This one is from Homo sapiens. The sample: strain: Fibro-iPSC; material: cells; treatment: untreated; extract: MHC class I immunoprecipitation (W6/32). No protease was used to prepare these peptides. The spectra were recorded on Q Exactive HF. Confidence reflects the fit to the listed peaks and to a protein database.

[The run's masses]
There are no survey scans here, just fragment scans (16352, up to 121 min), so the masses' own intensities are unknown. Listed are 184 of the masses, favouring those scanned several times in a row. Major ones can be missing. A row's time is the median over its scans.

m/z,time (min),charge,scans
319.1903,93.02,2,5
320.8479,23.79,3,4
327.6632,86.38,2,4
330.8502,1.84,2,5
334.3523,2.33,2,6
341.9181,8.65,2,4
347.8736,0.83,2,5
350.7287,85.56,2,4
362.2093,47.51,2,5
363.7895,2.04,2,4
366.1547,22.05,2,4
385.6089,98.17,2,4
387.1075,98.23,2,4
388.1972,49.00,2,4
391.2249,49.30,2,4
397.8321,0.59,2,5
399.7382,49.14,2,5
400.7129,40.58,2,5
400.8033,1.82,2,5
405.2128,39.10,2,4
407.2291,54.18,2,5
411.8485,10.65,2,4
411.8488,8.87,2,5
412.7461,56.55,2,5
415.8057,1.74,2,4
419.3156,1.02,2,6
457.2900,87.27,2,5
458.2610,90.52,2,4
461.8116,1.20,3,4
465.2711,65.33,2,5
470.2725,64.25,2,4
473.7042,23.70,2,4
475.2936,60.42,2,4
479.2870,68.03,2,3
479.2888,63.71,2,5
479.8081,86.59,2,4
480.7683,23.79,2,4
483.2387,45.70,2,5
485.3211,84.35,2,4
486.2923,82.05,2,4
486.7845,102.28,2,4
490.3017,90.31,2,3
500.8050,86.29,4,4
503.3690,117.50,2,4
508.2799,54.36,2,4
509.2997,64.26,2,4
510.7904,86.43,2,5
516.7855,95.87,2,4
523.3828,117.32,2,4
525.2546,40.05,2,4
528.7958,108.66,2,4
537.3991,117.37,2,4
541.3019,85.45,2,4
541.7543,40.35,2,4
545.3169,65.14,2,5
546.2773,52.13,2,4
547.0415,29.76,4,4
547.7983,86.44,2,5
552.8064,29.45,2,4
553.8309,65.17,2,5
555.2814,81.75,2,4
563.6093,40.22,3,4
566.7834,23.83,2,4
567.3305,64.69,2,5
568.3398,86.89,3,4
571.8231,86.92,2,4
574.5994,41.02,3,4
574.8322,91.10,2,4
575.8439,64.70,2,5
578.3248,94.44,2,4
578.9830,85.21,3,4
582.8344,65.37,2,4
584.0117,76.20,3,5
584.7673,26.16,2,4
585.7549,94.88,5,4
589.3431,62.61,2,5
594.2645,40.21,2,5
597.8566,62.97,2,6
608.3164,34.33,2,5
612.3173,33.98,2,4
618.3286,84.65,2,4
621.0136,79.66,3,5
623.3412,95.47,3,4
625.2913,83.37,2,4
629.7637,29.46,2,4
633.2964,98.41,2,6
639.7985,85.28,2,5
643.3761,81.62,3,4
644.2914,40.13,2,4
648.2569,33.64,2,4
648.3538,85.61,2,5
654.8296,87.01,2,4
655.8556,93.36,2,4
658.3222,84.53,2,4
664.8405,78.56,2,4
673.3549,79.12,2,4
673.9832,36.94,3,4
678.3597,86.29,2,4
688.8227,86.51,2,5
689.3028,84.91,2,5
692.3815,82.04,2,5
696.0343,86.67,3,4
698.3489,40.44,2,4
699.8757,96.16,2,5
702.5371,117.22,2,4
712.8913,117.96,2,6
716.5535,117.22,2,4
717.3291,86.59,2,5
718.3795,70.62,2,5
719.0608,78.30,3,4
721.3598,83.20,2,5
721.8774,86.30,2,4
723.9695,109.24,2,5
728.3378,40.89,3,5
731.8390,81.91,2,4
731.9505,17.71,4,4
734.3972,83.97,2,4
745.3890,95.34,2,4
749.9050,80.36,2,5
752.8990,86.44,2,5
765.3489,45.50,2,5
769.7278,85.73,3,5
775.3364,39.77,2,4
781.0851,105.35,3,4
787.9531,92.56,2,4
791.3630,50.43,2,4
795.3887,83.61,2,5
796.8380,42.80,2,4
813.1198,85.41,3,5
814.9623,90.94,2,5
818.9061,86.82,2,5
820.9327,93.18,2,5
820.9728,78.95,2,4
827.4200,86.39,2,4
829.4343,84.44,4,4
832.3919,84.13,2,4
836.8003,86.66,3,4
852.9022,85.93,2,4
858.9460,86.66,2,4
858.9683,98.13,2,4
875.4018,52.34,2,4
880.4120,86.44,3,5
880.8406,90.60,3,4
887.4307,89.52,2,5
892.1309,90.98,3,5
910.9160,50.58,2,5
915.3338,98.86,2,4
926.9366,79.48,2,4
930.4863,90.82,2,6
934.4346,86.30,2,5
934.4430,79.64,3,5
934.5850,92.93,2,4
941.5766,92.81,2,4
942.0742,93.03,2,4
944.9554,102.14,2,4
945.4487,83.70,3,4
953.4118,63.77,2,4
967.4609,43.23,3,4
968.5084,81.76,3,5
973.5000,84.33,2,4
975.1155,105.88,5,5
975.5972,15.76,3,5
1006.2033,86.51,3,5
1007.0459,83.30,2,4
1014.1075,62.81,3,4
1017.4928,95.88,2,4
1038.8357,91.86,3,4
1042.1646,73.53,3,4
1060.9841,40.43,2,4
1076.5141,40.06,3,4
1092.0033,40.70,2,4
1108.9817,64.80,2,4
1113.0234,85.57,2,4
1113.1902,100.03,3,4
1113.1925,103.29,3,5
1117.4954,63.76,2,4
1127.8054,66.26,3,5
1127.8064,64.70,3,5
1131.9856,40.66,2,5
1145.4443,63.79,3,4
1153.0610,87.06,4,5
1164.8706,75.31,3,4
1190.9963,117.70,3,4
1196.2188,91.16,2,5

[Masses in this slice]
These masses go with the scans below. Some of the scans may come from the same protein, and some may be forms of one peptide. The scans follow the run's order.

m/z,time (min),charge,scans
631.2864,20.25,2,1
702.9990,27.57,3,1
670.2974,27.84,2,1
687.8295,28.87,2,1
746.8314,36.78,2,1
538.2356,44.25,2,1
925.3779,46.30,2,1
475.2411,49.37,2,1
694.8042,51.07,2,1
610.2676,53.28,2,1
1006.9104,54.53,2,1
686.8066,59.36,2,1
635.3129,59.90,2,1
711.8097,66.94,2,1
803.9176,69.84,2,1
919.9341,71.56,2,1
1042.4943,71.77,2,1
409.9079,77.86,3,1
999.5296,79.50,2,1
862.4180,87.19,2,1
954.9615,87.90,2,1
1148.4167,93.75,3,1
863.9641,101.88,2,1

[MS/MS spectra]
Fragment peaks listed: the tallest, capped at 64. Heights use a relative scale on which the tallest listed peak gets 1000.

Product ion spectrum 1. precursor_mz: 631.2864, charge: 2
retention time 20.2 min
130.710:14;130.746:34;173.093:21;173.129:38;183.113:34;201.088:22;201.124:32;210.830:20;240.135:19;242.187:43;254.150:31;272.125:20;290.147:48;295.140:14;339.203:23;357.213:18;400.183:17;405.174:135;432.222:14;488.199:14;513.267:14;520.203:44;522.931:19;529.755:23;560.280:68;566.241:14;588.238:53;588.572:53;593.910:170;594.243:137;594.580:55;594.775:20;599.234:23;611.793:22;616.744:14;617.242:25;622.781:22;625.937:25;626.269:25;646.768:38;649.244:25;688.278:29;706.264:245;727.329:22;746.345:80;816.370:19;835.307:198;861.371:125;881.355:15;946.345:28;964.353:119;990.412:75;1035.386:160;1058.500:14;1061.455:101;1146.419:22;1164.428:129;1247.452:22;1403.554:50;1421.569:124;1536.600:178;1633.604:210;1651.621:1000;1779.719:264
Rank 1: VTAEDGEGAGEAR
Match confidence: high
Source protein: Striatin-3 (STRN3, Q13033)
Ion assignments: 861.371 (y(9)+), 1061.455 (y(11)+), 746.345 (y(8)+), 990.412 (y(10)+), 560.280 (y(6)+), 173.129 (a(2)+), 183.113 (b(2)-H2O+), 201.124 (b(2)+), 254.150 (b(3)-H2O+), 622.781 (precursor-NH3++), 432.222 (y(4)+)
Likely interfering peptide: IKDDEKEAEEGEDDRD (3+, m/z 631.60): 242.187 (b(2)+), 290.147 (y(2)+), 357.213 (b(3)+), 405.174 (y(3)+), 520.203 (y(4)+), 649.244 (y(5)+), 706.264 (y(6)+), 835.307 (y(7)+), 964.353 (y(8)+), 1035.386 (y(9)+), 1058.500 (b(9)+), 1164.428 (y(10)+), 1421.569 (y(12)+), 1536.600 (y(13)+), 1651.621 (y(14)+), 1779.719 (y(15)+)

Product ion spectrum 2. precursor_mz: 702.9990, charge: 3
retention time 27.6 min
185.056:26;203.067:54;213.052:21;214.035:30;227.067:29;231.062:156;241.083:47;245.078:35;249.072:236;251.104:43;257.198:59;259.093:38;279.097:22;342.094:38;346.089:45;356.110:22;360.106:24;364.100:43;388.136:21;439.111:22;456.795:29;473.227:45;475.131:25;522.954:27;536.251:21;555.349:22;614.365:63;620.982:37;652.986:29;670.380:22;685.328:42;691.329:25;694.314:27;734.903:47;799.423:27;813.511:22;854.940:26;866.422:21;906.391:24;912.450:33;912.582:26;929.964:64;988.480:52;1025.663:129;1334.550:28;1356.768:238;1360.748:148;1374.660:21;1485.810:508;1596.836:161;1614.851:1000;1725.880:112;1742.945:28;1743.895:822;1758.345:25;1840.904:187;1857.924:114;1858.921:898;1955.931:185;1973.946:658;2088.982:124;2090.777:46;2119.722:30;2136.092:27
Rank 1: KKHKKYVISDEEEEDDD
Match confidence: very high
Source protein: RNA polymerase-associated protein LEO1 (LEO1, Q8WVC0)
Ion assignments: 1614.851 (b(13)+), 1858.921 (b(15)+), 1743.895 (b(14)+), 1973.946 (b(16)+), 1485.810 (b(12)+), 1356.768 (b(11)+), 249.072 (y(2)+), 1840.904 (b(15)-H2O+), 1955.931 (b(16)-H2O+), 1596.836 (b(13)-H2O+), 231.062 (y(2)-H2O+), 1025.663 (b(8)+), 1725.880 (b(14)-H2O+), 929.964 (b(15)++), 614.365 (b(10)++), 257.198 (b(2)+), 203.067 (int. SD), 241.083 (int. EE-H2O), 346.089 (y(3)-H2O+), 364.100 (y(3)+), 342.094 (int. EDD-H2O), 259.093 (int. EE), 245.078 (int. DE), 456.795 (b(7)++), 227.067 (int. DE-H2O), 799.423 (b(13)-NH3++), 185.056 (int. SD-H2O), 912.582 (b(7)+), 475.131 (y(4)-H2O+), 360.106 (int. EDD), 813.511 (b(6)+), 388.136 (int. EEE)

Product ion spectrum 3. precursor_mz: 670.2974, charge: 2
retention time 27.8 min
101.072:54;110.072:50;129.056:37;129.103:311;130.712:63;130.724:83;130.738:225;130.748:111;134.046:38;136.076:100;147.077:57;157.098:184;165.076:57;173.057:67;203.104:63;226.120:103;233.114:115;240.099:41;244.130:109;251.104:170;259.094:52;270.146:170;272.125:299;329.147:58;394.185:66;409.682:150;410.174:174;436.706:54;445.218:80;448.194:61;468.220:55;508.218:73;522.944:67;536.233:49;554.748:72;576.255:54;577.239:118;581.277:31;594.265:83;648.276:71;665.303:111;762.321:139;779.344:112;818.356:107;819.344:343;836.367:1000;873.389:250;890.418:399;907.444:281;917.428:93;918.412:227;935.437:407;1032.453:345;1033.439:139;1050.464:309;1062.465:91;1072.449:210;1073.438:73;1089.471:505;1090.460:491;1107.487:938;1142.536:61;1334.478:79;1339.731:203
Rank 1: QQHAEANGVDGVD
Match confidence: very high
Source protein: Sortilin (SORT1, Q99523)
Ion assignments: 836.367 (b(8)+), 1107.487 (b(11)+), 1089.471 (b(11)-H2O+), 1090.460 (b(11)-NH3+), 935.437 (b(9)+), 1032.453 (b(10)-H2O+), 819.344 (b(8)-NH3+), 129.103 (int. GV-CO), 1050.464 (b(10)+), 272.125 (y(3)-H2O+), 907.444 (a(9)+), 918.412 (b(9)-NH3+), 157.098 (int. GV), 410.174 (b(8)-NH3++), 409.682 (b(8)-H2O++), 762.321 (b(7)-NH3+), 1033.439 (b(10)-NH3+), 577.239 (b(5)-NH3+), 233.114 (y(2)+), 779.344 (b(7)+), 665.303 (b(6)+), 818.356 (b(8)-H2O+), 917.428 (b(9)-H2O+), 594.265 (b(5)+), 648.276 (b(6)-NH3+), 173.057 (int. DG), 394.185 (b(3)+), 448.194 (b(4)-NH3+), 329.147 (int. GVDG), 468.220 (b(9)++), 576.255 (b(5)-H2O+), 101.072 (a(1)+), 110.072 (imm. H), 240.099 (b(2)-NH3+), 134.046 (y(1)+)

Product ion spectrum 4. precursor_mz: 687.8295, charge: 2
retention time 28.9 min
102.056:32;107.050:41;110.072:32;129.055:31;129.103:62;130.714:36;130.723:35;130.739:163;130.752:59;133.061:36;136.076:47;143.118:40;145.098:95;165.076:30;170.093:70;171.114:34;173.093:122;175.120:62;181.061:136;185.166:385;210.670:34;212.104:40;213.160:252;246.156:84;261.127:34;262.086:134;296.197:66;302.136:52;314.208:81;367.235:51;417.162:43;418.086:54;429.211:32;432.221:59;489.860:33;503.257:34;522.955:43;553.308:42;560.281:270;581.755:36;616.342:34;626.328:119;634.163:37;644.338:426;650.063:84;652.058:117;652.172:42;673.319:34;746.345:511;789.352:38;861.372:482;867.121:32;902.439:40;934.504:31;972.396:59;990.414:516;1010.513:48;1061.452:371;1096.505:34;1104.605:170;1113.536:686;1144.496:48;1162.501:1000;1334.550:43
Relative to scan 1, the neutral mass is about 113.09 Da heavier. Shared peaks include that scan's y(4)+, y(6)+, y(8)+, y(9)+, y(10)+ and y(11)+. Moved by the same mass: that scan's b(2)+ to 314.208 (b(3)+ here).
Rank 1: LVTAEDGEGAGEAR
Match confidence: very high
Source protein: Striatin-3 (STRN3, Q13033)
Ion assignments: 1162.501 (y(12)+), 990.414 (y(10)+), 746.345 (y(8)+), 861.372 (y(9)+), 185.166 (a(2)+), 1061.452 (y(11)+), 560.281 (y(6)+), 213.160 (b(2)+), 173.093 (int. TA), 145.098 (int. TA-CO), 246.156 (y(2)+), 314.208 (b(3)+), 296.197 (b(3)-H2O+), 175.120 (y(1)+), 432.221 (y(4)+), 972.396 (y(10)-H2O+), 302.136 (int. TAE), 367.235 (b(4)-H2O+), 1144.496 (y(12)-H2O+), 417.162 (int. TAED), 581.755 (y(12)++), 503.257 (y(5)+), 102.056 (imm. E)

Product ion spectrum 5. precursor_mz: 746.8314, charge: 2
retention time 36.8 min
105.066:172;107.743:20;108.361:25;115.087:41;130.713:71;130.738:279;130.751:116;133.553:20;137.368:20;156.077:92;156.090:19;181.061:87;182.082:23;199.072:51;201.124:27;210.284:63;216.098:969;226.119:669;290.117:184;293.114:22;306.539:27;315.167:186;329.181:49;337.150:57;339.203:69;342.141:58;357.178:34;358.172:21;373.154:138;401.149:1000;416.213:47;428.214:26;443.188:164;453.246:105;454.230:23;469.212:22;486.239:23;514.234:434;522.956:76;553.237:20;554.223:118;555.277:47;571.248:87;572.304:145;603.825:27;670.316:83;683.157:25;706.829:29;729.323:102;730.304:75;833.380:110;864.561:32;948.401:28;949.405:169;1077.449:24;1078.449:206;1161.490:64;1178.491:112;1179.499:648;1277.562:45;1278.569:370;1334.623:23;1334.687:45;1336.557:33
Rank 1: SQVTEDYVQTGEH
Match confidence: very high
Source protein: Squalene synthase (FDFT1, P37268)
Ion assignments: 216.098 (b(2)+), 315.167 (b(3)+), 443.188 (y(4)+), 554.223 (y(5)-NH3+), 1178.491 (y(10)+), 833.380 (y(7)+), 156.077 (y(1)+), 571.248 (y(5)+), 670.316 (y(6)+), 342.141 (y(3)+), 199.072 (b(2)-NH3+), 329.181 (int. QVT), 416.213 (b(4)+), 1277.562 (y(11)+), 948.401 (y(8)+), 1077.449 (y(9)+), 553.237 (y(5)-H2O+)

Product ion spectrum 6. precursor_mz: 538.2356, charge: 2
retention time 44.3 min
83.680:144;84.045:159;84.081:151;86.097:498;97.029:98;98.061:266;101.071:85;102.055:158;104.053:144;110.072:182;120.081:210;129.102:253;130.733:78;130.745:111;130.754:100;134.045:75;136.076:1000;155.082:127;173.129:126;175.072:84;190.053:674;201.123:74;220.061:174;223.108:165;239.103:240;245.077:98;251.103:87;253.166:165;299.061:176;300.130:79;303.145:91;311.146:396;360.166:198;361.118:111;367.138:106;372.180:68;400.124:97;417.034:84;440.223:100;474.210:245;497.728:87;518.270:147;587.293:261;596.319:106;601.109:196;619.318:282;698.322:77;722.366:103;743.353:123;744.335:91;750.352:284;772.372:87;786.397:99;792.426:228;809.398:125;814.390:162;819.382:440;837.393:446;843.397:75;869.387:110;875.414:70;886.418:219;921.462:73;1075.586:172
Rank 1: [+42.0106]-M[+15.9949]NGQLNGFH
Match confidence: very high
Source protein: S-adenosylmethionine synthase isoform type-2 (MAT2A, P31153)
Ion assignments: 190.053 (b(1)+), 86.097 (imm. L/I), 587.293 (y(5)+), 474.210 (y(4)+), 886.418 (y(8)+), 120.081 (imm. F), 360.166 (y(3)+), 110.072 (imm. H), 84.045 (imm. Q-NH3), 104.053 (imm. M), 361.118 (b(3)+), 869.387 (y(8)-NH3+), 303.145 (y(2)+), 772.372 (y(7)+), 101.071 (imm. Q), 300.130 (int. NGQ), 698.322 (y(6)-NH3+)

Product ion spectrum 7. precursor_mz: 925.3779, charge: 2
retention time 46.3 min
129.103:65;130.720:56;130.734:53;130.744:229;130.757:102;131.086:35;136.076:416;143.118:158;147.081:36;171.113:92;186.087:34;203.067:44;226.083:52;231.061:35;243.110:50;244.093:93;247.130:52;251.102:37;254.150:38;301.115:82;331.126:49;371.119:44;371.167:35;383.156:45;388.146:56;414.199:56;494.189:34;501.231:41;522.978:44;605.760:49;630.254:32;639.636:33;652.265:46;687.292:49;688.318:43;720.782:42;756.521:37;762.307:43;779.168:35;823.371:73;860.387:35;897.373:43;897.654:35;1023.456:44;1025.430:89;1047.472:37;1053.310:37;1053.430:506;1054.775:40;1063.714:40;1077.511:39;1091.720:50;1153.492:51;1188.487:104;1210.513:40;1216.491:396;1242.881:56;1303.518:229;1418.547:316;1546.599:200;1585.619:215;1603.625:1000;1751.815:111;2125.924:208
Rank 1: DDYPRDYQYSDQGID
Match confidence: very high
Source protein: Calponin-3 (CNN3, Q15417)
Ion assignments: 1603.625 (b(13)+), 1053.430 (b(8)+), 136.076 (imm. Y), 1216.491 (b(9)+), 1418.547 (b(11)+), 1303.518 (b(10)+), 1585.619 (b(13)-H2O+), 1546.599 (b(12)+), 143.118 (int. GI-CO), 244.093 (int. DQ), 171.113 (int. GI), 1025.430 (a(8)+), 301.115 (int. DQG), 823.371 (int. PRDYQY), 388.146 (int. SDQG), 414.199 (y(4)-H2O+), 247.130 (y(2)+), 331.126 (int. SDQ), 652.265 (b(10)++), 203.067 (a(2)+), 762.307 (b(6)+), 251.102 (int. YS), 231.061 (b(2)+), 494.189 (int. QYSD), 186.087 (int. QG), 630.254 (b(5)-NH3+)

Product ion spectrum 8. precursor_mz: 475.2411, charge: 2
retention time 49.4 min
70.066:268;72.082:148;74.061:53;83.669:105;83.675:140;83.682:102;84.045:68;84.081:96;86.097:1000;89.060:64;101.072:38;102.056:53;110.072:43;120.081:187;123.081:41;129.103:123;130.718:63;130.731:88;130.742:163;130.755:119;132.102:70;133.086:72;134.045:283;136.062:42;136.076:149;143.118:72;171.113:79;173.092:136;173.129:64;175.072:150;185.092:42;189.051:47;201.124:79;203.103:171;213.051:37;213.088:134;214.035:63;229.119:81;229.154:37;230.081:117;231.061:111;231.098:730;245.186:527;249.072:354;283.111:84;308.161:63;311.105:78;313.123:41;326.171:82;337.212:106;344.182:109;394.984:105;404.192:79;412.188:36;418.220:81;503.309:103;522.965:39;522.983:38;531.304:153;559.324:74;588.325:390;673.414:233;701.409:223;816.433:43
Rank 1: FRNIGLDD
Match confidence: very high
Source protein: Phosphoribosyl pyrophosphate synthase-associated protein 2 (PRPSAP2, O60256)
Ion assignments: 86.097 (imm. L/I), 588.325 (b(5)+), 249.072 (y(2)+), 134.045 (y(1)+), 673.414 (a(6)+), 701.409 (b(6)+), 120.081 (imm. F), 531.304 (b(4)+), 231.061 (y(2)-H2O+), 503.309 (a(4)+), 418.220 (b(3)+), 816.433 (b(7)+)

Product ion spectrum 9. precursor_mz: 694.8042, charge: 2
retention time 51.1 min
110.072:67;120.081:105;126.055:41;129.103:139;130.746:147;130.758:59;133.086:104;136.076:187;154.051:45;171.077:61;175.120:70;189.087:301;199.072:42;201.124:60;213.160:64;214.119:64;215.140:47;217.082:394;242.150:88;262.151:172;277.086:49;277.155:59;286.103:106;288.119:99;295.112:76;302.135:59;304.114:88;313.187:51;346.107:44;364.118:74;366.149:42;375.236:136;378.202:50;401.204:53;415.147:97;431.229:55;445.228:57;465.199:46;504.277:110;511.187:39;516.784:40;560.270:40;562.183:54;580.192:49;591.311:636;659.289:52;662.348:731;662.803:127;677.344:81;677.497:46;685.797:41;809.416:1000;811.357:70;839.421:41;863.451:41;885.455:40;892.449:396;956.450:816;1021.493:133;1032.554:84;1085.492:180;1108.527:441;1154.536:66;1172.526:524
Rank 1: SESEM[+15.9949]FASELSR
Match confidence: very high
Source protein: TIMELESS-interacting protein (TIPIN, Q9BVW5)
Ion assignments: 809.416 (y(7)+), 956.450 (y(8)+), 662.348 (y(6)+), 591.311 (y(5)+), 1172.526 (y(10)+), 1108.527 (y(10)-CH4SO+), 892.449 (y(8)-CH4SO+), 217.082 (b(2)+), 189.087 (a(2)+), 1085.492 (y(9)+), 262.151 (y(2)+), 375.236 (y(3)+), 1021.493 (y(9)-CH4SO+), 662.803 (precursor-CH4SO++), 504.277 (y(4)+), 286.103 (b(3)-H2O+), 120.081 (imm. F), 288.119 (int. ASE), 415.147 (b(4)-H2O+), 304.114 (b(3)+), 295.112 (int. M[+15.9949]F), 364.118 (int. SEM[+15.9949]), 175.120 (y(1)+), 201.124 (int. LS), 562.183 (b(5)-H2O+), 401.204 (int. ASEL), 277.086 (int. EM[+15.9949]), 580.192 (b(5)+), 346.107 (int. SEM[+15.9949]-H2O), 199.072 (b(2)-H2O+), 366.149 (int. M[+15.9949]FA), 685.797 (precursor-H2O++), 511.187 (int. SEM[+15.9949]F)

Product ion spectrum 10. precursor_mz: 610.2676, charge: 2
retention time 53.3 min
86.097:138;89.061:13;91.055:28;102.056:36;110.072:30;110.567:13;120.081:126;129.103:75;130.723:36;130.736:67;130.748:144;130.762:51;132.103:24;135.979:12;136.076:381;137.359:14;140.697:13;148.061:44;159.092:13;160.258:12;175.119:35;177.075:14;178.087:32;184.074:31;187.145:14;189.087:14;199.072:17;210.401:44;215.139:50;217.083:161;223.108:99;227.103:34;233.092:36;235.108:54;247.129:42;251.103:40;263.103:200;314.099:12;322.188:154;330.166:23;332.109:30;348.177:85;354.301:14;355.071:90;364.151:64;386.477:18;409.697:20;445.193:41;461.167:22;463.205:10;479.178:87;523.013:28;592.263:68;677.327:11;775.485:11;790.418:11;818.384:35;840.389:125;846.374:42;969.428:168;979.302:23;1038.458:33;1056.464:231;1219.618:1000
Rank 1: YSEYRFPEE
Match confidence: very high
Source protein: Elongation factor 1-gamma (EEF1G, P26641)
Ion assignments: 136.076 (imm. Y), 1056.464 (y(8)+), 969.428 (y(7)+), 120.081 (imm. F), 840.389 (y(6)+), 223.108 (a(2)+), 148.061 (y(1)+), 846.374 (b(6)+), 251.103 (b(2)+), 102.056 (imm. E), 233.092 (b(2)-H2O+), 818.384 (a(6)+), 1038.458 (y(8)-H2O+), 330.166 (y(5)-H2O++), 677.327 (y(5)+)

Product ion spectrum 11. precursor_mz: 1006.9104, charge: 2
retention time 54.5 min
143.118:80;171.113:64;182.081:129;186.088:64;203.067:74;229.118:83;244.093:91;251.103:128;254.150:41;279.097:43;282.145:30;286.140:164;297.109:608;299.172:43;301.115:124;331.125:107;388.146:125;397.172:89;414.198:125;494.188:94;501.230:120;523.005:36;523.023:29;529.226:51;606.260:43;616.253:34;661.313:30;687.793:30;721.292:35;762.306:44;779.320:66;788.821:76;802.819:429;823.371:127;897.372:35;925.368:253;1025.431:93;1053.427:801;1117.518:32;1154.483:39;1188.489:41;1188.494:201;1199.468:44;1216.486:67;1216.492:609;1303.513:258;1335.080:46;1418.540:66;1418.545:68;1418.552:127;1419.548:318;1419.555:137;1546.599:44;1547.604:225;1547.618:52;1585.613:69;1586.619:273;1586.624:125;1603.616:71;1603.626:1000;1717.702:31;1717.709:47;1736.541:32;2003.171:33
Against scan 7, this peptide measures about 163.07 Da heavier. Shared peaks include scan 7's b(6)+, b(8)+, b(9)+, b(10)+, b(11)+, b(12)+ and b(13)+.
Rank 1: DDYPRDYQYSDQGIDY
Match confidence: very high
Source protein: Calponin-3 (CNN3, Q15417)
Ion assignments: 1603.626 (b(13)+), 1053.427 (b(8)+), 1216.492 (b(9)+), 297.109 (y(2)+), 1303.513 (b(10)+), 925.368 (b(7)+), 1188.494 (a(9)+), 286.140 (int. GID), 1419.555 (b(11)+ isotope), 182.081 (y(1)+), 251.103 (int. YS), 1418.552 (b(11)+), 823.371 (int. PRDYQY), 1586.624 (b(13)-H2O+ isotope), 414.198 (int. DQGI), 388.146 (int. SDQG), 301.115 (int. DQG), 331.125 (int. SDQ), 494.188 (int. QYSD), 1025.431 (a(8)+), 244.093 (int. DQ), 229.118 (int. ID), 143.118 (int. GI-CO), 203.067 (a(2)+), 1585.613 (b(13)-H2O+), 779.320 (y(7)-H2O+), 171.113 (int. GI), 186.088 (int. QG), 762.306 (b(6)+), 1546.599 (b(12)+), 1199.468 (b(9)-NH3+), 299.172 (int. QGI), 279.097 (y(2)-H2O+), 897.372 (a(7)+)

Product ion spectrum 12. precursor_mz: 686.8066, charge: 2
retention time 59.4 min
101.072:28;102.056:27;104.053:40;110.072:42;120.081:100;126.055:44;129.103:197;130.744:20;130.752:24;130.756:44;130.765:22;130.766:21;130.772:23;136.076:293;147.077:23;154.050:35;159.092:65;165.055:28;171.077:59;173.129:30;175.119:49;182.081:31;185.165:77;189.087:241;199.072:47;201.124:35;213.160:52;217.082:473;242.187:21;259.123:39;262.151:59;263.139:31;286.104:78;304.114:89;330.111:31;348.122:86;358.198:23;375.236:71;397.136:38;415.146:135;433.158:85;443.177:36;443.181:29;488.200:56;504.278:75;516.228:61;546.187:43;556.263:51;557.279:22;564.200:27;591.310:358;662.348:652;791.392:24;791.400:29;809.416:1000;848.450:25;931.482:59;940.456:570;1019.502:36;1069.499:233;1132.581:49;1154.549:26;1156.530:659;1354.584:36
Compared with scan 9, the neutral mass is about 16.00 Da lighter. Recurring here: that scan's b(3)+, y(1)+, y(2)+, y(3)+, y(4)+, y(5)+, y(6)+ and y(7)+. Shifted by that mass: that scan's b(5)+ to 564.200, y(8)+ to 940.456, y(9)+ to 1069.499, y(10)+ to 1156.530.
Rank 1: SESEMFASELSR
Match confidence: very high
Source protein: TIMELESS-interacting protein (TIPIN, Q9BVW5)
Ion assignments: 809.416 (y(7)+), 1156.530 (y(10)+), 662.348 (y(6)+), 940.456 (y(8)+), 217.082 (b(2)+), 591.310 (y(5)+), 189.087 (a(2)+), 1069.499 (y(9)+), 415.146 (b(4)-H2O+), 120.081 (imm. F), 304.114 (b(3)+), 348.122 (int. SEM), 433.158 (b(4)+), 286.104 (b(3)-H2O+), 504.278 (y(4)+), 375.236 (y(3)+), 262.151 (y(2)+), 175.119 (y(1)+), 199.072 (b(2)-H2O+), 546.187 (b(5)-H2O+), 104.053 (imm. M), 201.124 (int. LS), 330.111 (int. SEM-H2O), 173.129 (int. LS-CO), 791.400 (y(7)-H2O+), 564.200 (b(5)+), 102.056 (imm. E)

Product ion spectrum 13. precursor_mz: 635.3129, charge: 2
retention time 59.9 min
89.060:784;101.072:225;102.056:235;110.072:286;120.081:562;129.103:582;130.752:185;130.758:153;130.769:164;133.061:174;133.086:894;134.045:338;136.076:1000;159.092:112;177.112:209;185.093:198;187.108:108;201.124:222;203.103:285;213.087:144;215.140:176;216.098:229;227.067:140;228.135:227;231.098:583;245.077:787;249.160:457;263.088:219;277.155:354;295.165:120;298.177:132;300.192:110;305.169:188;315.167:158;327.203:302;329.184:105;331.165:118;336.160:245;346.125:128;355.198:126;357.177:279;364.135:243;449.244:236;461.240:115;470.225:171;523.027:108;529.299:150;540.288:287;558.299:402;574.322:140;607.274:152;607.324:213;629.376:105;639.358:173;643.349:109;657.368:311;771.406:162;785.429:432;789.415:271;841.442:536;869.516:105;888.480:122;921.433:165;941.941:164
Rank 1: YLTTLSQVTED
Match confidence: high
Source protein: Squalene synthase (FDFT1, P37268)
Ion assignments: 136.076 (imm. Y), 245.077 (y(2)-H2O+), 249.160 (a(2)+), 277.155 (b(2)+), 134.045 (y(1)+), 789.415 (b(7)-H2O+), 364.135 (y(3)+), 102.056 (imm. E), 101.072 (imm. Q), 263.088 (y(2)+), 315.167 (int. SQV), 574.322 (b(5)-H2O+), 346.125 (y(3)-H2O+), 888.480 (b(8)-H2O+), 461.240 (b(4)-H2O+), 329.184 (int. LSQ)

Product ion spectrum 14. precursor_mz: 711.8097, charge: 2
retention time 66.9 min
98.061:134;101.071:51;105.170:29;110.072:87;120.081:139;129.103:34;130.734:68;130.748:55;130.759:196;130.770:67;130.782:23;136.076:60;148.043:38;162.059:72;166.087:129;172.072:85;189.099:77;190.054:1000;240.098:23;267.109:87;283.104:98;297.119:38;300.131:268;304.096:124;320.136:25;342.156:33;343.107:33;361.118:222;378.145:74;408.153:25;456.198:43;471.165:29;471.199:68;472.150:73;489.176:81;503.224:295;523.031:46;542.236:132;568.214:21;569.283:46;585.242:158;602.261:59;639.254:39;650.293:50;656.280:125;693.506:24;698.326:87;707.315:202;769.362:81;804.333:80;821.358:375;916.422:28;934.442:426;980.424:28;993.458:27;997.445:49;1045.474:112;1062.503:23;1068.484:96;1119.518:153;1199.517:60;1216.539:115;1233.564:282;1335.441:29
Relative to scan 6, the neutral mass is about 347.15 Da heavier. Shared peaks include scan 6's b(1)+ and b(3)+. Moved by the same mass: that scan's y(2)+ to 650.293 (y(5)+ here), y(3)+ to 707.315 (y(6)+ here), y(4)+ to 821.358 (y(7)+ here), y(5)+ to 934.442 (y(8)+ here), y(7)+ to 1119.518 (y(10)+ here).
Rank 1: [+42.0106]-M[+15.9949]NGQLNGFHEAF
Match confidence: very high
Source protein: S-adenosylmethionine synthase isoform type-2 (MAT2A, P31153)
Ion assignments: 190.054 (b(1)+), 934.442 (y(8)+), 821.358 (y(7)+), 503.224 (y(4)+), 1233.564 (y(11)+), 300.131 (int. NGQ), 361.118 (b(3)+), 707.315 (y(6)+), 1119.518 (y(10)+), 120.081 (imm. F), 166.087 (y(1)+), 304.096 (b(2)+), 1216.539 (y(11)-NH3+), 1045.474 (y(9)-NH3+), 267.109 (int. HE), 110.072 (imm. H), 172.072 (int. NG), 489.176 (b(4)+), 804.333 (y(7)-NH3+), 472.150 (b(4)-NH3+), 162.059 (a(1)+), 471.199 (int. GFHE), 602.261 (b(5)+), 101.071 (imm. Q), 650.293 (y(5)+), 456.198 (int. NGFH), 297.119 (b(3)-CH4SO+), 343.107 (b(3)-H2O+), 342.156 (int. GFH), 471.165 (b(4)-H2O+), 993.458 (b(9)-CH4SO+), 1062.503 (y(9)+), 240.098 (b(2)-CH4SO+)

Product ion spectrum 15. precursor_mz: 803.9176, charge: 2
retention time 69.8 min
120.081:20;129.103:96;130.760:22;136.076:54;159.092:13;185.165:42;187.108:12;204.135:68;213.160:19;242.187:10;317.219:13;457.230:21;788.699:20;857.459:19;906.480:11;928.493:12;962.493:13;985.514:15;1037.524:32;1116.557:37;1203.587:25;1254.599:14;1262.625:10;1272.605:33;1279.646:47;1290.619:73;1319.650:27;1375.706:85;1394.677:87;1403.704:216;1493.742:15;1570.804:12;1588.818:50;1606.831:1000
Rank 1: LVDEIMRAGMSSLKG
Match confidence: very high
Source protein: T-complex protein 1 subunit zeta (CCT6A, P40227)
Ion assignments: 1606.831 (precursor+), 1403.704 (b(13)+), 1394.677 (y(13)+), 1375.706 (a(13)+), 1290.619 (b(12)+), 204.135 (y(2)+), 1279.646 (y(12)+), 185.165 (a(2)+), 1116.557 (b(10)+), 1272.605 (b(12)-H2O+), 1037.524 (y(10)+), 1203.587 (b(11)+), 457.230 (b(4)+), 857.459 (b(7)+), 213.160 (b(2)+), 1493.742 (y(14)+), 985.514 (b(9)+), 317.219 (y(3)+), 187.108 (y(2)-NH3+), 928.493 (b(8)+), 906.480 (y(9)+), 1262.625 (y(12)-NH3+)

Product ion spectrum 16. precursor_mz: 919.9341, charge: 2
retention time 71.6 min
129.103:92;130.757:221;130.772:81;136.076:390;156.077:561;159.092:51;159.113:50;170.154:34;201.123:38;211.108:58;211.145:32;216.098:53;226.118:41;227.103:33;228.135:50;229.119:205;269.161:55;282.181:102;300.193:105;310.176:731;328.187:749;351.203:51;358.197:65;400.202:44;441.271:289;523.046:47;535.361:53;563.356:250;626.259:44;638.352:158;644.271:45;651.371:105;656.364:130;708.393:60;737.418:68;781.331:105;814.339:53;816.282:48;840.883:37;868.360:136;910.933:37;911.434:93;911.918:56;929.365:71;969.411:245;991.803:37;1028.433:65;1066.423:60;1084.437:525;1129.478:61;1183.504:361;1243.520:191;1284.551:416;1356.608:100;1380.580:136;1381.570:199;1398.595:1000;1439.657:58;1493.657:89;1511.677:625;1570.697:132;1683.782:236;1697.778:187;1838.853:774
Rank 1: [+42.0106]-VSVINTVDTSHEDMIH
Match confidence: very high
Source protein: Protein SEC13 homolog (SEC13, P55735)
Ion assignments: 1398.595 (y(12)+), 1838.853 (precursor+), 328.187 (b(3)+), 310.176 (b(3)-H2O+), 1511.677 (y(13)+), 156.077 (y(1)+), 1084.437 (y(9)+), 1284.551 (y(11)+), 1183.504 (y(10)+), 441.271 (b(4)+), 969.411 (y(8)+), 1683.782 (b(15)+), 229.119 (b(2)+), 1381.570 (y(12)-NH3+), 1697.778 (y(15)+), 638.352 (b(6)-H2O+), 868.360 (y(7)+), 1380.580 (y(12)-H2O+), 1570.697 (b(14)+), 656.364 (b(6)+), 300.193 (a(3)+), 781.331 (y(6)+), 1493.657 (y(13)-H2O+), 737.418 (b(7)-H2O+), 1066.423 (y(9)-H2O+), 1439.657 (b(13)+), 211.108 (b(2)-H2O+), 269.161 (y(2)+), 216.098 (int. NT), 228.135 (int. IN), 644.271 (y(5)+), 400.202 (y(3)+), 626.259 (y(5)-H2O+), 201.123 (a(2)+), 840.883 (y(15)-NH3++), 910.933 (precursor-H2O++)

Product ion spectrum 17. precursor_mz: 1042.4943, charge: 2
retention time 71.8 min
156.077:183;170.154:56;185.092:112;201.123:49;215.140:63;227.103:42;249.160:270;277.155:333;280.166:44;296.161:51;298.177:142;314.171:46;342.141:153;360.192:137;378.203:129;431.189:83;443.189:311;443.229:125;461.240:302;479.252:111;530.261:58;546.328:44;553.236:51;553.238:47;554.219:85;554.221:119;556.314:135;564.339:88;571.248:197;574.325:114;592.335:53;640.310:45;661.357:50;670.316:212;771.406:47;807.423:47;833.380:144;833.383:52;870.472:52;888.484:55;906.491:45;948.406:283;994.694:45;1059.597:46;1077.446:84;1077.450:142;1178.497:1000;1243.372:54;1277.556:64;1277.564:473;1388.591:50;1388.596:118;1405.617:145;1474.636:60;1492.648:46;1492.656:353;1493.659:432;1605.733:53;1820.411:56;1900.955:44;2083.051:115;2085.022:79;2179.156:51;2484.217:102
Compared with scan 5, the neutral mass is about 591.33 Da heavier. Recurring here: scan 5's y(4)+, y(5)+, y(6)+, y(7)+, y(8)+, y(9)+, y(10)+ and y(11)+. Moved by the same mass: that scan's b(2)+ to 807.423 (b(7)+ here), b(3)+ to 906.491 (b(8)+ here).
Rank 1: YLTTLSQVTEDYVQTGEH
Match confidence: very high
Source protein: Squalene synthase (FDFT1, P37268)
Ion assignments: 1178.497 (y(10)+), 1277.564 (y(11)+), 1493.659 (y(13)+ isotope), 1492.656 (y(13)+), 277.155 (b(2)+), 443.189 (y(4)+), 461.240 (b(4)-H2O+), 948.406 (y(8)+), 249.160 (a(2)+), 670.316 (y(6)+), 571.248 (y(5)+), 156.077 (y(1)+), 342.141 (y(3)+), 1405.617 (y(12)+), 833.380 (y(7)+), 1077.450 (y(9)+), 360.192 (b(3)-H2O+), 378.203 (b(3)+), 554.221 (y(5)-NH3+), 1388.596 (y(12)-NH3+), 574.325 (b(5)-H2O+), 479.252 (b(4)+), 564.339 (a(5)+), 215.140 (int. LT), 1474.636 (y(13)-H2O+), 888.484 (b(8)-H2O+), 592.335 (b(5)+), 1605.733 (y(14)+), 553.236 (y(5)-H2O+), 661.357 (b(6)-H2O+), 201.123 (int. LS), 807.423 (b(7)+), 906.491 (b(8)+)

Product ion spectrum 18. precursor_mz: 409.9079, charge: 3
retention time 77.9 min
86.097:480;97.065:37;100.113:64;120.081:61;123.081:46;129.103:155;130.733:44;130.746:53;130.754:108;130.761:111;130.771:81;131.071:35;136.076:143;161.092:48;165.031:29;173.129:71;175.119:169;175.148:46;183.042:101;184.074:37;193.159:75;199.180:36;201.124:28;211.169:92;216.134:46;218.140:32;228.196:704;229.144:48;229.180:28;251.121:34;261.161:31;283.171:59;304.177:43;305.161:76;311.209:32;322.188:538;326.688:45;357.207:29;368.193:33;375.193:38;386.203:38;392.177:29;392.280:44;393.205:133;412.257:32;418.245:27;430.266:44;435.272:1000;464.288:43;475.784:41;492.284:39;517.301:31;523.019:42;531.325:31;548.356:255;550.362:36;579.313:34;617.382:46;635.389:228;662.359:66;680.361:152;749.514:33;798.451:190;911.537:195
Rank 1: TSKLYSLLFR
Match confidence: very high
Source protein: Cytochrome b-c1 complex subunit 9 (UQCR10, Q9UDW1)
Ion assignments: 435.272 (y(3)+), 322.188 (y(2)+), 86.097 (imm. L/I), 548.356 (y(4)+), 635.389 (y(5)+), 911.537 (y(7)+), 798.451 (y(6)+), 175.119 (y(1)+), 680.361 (b(6)+), 136.076 (imm. Y), 305.161 (y(2)-NH3+), 173.129 (int. SL-CO), 120.081 (imm. F), 161.092 (a(2)+), 617.382 (y(5)-H2O+), 216.134 (int. SK), 430.266 (b(4)+), 304.177 (y(2)-H2O+), 492.284 (int. SKLY), 412.257 (b(4)-H2O+), 218.140 (y(3)++), 261.161 (int. LF), 531.325 (y(4)-NH3+), 201.124 (int. SL), 418.245 (y(3)-NH3+)

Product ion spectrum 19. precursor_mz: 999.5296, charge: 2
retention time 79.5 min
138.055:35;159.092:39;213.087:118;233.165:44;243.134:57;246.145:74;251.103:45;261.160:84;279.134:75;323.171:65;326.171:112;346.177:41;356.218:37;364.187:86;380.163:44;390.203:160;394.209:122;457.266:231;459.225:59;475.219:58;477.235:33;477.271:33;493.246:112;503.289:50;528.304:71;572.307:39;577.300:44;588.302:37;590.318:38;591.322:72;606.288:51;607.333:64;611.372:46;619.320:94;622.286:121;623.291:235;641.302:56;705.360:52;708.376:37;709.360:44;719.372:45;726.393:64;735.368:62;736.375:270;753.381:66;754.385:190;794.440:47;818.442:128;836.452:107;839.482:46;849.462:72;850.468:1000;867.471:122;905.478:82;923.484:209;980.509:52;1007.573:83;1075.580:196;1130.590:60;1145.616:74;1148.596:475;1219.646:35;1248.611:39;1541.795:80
Rank 1: EPPGLTQLSPGAPPQAPDLL
Match confidence: high
Source protein: Prolyl 3-hydroxylase 3 (P3H3, Q8IVL6)
Ion assignments: 850.468 (y(8)+), 1148.596 (b(12)+), 457.266 (y(4)+), 923.484 (b(9)+), 1075.580 (y(11)+), 818.442 (b(8)-H2O+), 394.209 (int. APPQ), 213.087 (int. PD), 326.171 (int. PDL), 836.452 (b(8)+), 905.478 (b(9)-H2O+), 1541.795 (b(16)+), 528.304 (y(5)+), 323.171 (int. PPQ), 1130.590 (b(12)-H2O+), 705.360 (b(7)-H2O+), 606.288 (int. PPQAPD), 577.300 (b(6)-H2O+)

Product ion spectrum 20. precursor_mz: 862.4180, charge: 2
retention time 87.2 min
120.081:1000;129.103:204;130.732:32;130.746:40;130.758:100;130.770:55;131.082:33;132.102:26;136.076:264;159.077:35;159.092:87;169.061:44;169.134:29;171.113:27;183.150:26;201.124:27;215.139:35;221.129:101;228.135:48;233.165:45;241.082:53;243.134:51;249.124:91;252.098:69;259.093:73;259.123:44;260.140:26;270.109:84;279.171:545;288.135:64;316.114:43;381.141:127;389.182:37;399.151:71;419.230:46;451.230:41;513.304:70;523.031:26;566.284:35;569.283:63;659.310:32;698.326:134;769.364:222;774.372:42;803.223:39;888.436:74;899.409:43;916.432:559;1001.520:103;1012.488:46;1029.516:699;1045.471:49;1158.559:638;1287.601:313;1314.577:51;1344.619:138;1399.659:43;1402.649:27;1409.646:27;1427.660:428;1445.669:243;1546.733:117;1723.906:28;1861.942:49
Rank 1: LNGFHEAFIEEGTFL
Match confidence: very high
Source protein: S-adenosylmethionine synthase isoform type-2 (MAT2A, P31153)
Ion assignments: 120.081 (imm. F), 1029.516 (b(9)+), 1158.559 (b(10)+), 916.432 (b(8)+), 279.171 (y(2)+), 1427.660 (b(13)-H2O+), 1287.601 (b(11)+), 1445.669 (b(13)+), 769.364 (b(7)+), 1344.619 (b(12)+), 698.326 (b(6)+), 1001.520 (a(9)+), 221.129 (int. TF-CO), 249.124 (int. TF), 888.436 (a(8)+), 259.093 (int. EE), 569.283 (b(5)+), 241.082 (int. EE-H2O), 243.134 (int. IE), 228.135 (b(2)+), 419.230 (y(4)-H2O+), 1012.488 (b(9)-NH3+), 899.409 (b(8)-NH3+), 316.114 (int. EEG), 159.077 (int. GT), 215.139 (int. IE-CO), 566.284 (y(5)+), 131.082 (int. GT-CO), 132.102 (y(1)+)

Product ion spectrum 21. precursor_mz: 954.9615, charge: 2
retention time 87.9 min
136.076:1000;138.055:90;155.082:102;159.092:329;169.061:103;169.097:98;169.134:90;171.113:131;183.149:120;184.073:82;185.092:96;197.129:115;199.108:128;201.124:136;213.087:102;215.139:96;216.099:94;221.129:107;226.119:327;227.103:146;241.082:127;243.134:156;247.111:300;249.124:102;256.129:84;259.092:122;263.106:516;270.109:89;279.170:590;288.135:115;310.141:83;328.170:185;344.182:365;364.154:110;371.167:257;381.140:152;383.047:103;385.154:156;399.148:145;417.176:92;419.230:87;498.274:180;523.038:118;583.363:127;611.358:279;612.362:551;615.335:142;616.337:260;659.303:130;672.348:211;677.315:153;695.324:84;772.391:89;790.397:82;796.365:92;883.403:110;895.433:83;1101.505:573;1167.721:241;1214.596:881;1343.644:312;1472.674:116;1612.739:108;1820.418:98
Compared with scan 20, this peptide measures about 185.09 Da heavier. Shared peaks include that scan's y(2)+. Shifted by that mass: scan 20's b(6)+ to 883.403 (b(8)+ here), b(8)+ to 1101.505 (b(10)+ here), b(9)+ to 1214.596 (b(11)+ here), b(10)+ to 1343.644 (b(12)+ here), b(11)+ to 1472.674 (b(13)+ here).
Rank 1: GQLNGFHEAFIEEGTFL
Match confidence: high
Source protein: S-adenosylmethionine synthase isoform type-2 (MAT2A, P31153)
Ion assignments: 1214.596 (b(11)+), 279.170 (y(2)+), 1101.505 (b(10)+), 1343.644 (b(12)+), 677.315 (y(6)-H2O+), 1472.674 (b(13)+), 883.403 (b(8)+), 1612.739 (b(15)-H2O+), 169.061 (b(2)-NH3+), 419.230 (y(4)-H2O+), 695.324 (y(6)+), 790.397 (y(7)-H2O+)

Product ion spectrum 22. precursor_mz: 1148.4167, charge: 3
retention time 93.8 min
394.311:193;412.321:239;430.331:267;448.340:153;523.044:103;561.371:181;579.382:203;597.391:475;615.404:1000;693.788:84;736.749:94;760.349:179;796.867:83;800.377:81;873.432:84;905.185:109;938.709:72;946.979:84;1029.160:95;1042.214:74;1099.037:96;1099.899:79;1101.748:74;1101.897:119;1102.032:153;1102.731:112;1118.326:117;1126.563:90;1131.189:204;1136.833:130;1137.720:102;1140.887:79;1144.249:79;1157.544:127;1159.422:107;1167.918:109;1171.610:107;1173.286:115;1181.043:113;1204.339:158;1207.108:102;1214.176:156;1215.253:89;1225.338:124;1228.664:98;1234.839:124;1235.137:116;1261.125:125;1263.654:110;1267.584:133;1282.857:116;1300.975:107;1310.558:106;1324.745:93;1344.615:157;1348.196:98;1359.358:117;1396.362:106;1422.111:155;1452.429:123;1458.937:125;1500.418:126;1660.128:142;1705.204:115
Rank 1: no peptide assigned

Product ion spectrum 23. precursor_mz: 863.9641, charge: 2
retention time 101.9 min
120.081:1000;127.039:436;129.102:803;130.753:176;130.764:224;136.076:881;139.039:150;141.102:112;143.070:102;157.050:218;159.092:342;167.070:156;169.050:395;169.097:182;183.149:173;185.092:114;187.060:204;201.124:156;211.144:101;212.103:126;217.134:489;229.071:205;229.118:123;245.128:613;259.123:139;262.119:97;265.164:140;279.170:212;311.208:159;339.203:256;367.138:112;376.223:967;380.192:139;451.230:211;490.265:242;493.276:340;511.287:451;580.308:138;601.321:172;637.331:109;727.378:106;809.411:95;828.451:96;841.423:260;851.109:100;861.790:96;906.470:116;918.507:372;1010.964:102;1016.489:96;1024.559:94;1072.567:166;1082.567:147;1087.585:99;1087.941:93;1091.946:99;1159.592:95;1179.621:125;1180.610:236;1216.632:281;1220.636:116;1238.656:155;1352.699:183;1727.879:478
Rank 1: TAPAGLPSNPLAFNPFL
Match confidence: high
Source protein: Chromodomain-helicase-DNA-binding protein 7 (CHD7, Q9P2D1)
Ion assignments: 120.081 (imm. F), 376.223 (y(3)+), 511.287 (b(6)+), 918.507 (y(8)+), 493.276 (b(6)-H2O+), 1216.632 (y(11)+), 339.203 (int. PAGL), 490.265 (y(4)+), 279.170 (y(2)+), 1072.567 (b(12)-H2O+), 380.192 (b(5)-H2O+), 580.308 (int. PSNPLA), 1220.636 (b(13)-NH3+), 906.470 (b(10)+), 637.331 (y(5)+), 809.411 (b(9)+)

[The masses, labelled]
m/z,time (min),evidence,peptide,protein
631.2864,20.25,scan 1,VTAEDGEGAGEAR,STRN3
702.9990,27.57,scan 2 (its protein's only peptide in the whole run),KKHKKYVISDEEEEDDD,LEO1 (rests on one peptide)
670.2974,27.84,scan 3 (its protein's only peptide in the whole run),QQHAEANGVDGVD,SORT1 (rests on one peptide)
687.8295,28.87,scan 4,LVTAEDGEGAGEAR,STRN3
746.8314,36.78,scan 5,SQVTEDYVQTGEH,FDFT1
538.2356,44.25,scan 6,[+42.0106]-M[+15.9949]NGQLNGFH,MAT2A
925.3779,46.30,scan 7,DDYPRDYQYSDQGID,CNN3
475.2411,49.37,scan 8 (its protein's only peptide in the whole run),FRNIGLDD,PRPSAP2 (rests on one peptide)
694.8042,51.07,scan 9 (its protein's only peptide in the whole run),SESEM[+15.9949]FASELSR,TIPIN (rests on one peptide)
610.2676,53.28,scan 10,YSEYRFPEE,EEF1G
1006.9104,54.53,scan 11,DDYPRDYQYSDQGIDY,CNN3
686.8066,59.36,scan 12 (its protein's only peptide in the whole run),SESEMFASELSR,TIPIN (rests on one peptide)
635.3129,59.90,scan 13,YLTTLSQVTED,FDFT1
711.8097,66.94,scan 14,[+42.0106]-M[+15.9949]NGQLNGFHEAF,MAT2A
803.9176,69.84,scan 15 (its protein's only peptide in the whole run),LVDEIMRAGMSSLKG,CCT6A (rests on one peptide)
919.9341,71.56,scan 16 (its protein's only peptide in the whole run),[+42.0106]-VSVINTVDTSHEDMIH,SEC13 (rests on one peptide)
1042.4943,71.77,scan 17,YLTTLSQVTEDYVQTGEH,FDFT1
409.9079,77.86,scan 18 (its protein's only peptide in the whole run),TSKLYSLLFR,UQCR10 (rests on one peptide)
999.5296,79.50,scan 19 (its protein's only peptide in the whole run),EPPGLTQLSPGAPPQAPDLL,P3H3 (rests on one peptide)
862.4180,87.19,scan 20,LNGFHEAFIEEGTFL,MAT2A
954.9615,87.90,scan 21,GQLNGFHEAFIEEGTFL,MAT2A
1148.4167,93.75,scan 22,no label,-
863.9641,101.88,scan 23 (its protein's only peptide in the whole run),TAPAGLPSNPLAFNPFL,CHD7 (rests on one peptide)

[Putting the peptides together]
- Scans 1 and 4: 2 peptides of Striatin-3 (STRN3, Q13033). These scans cover residues 308-321 of its 797 residues.
- Scans 5, 13 and 17: 3 peptides of Squalene synthase (FDFT1, P37268). These scans cover residues 400-417 of its 417 residues.
- Scans 6, 14, 20 and 21: 4 peptides of S-adenosylmethionine synthase isoform type-2 (MAT2A, P31153). These scans cover residues 1-19 of its 395 residues.
- Scans 7 and 11: 2 peptides of Calponin-3 (CNN3, Q15417). These scans cover residues 314-329 of its 329 residues.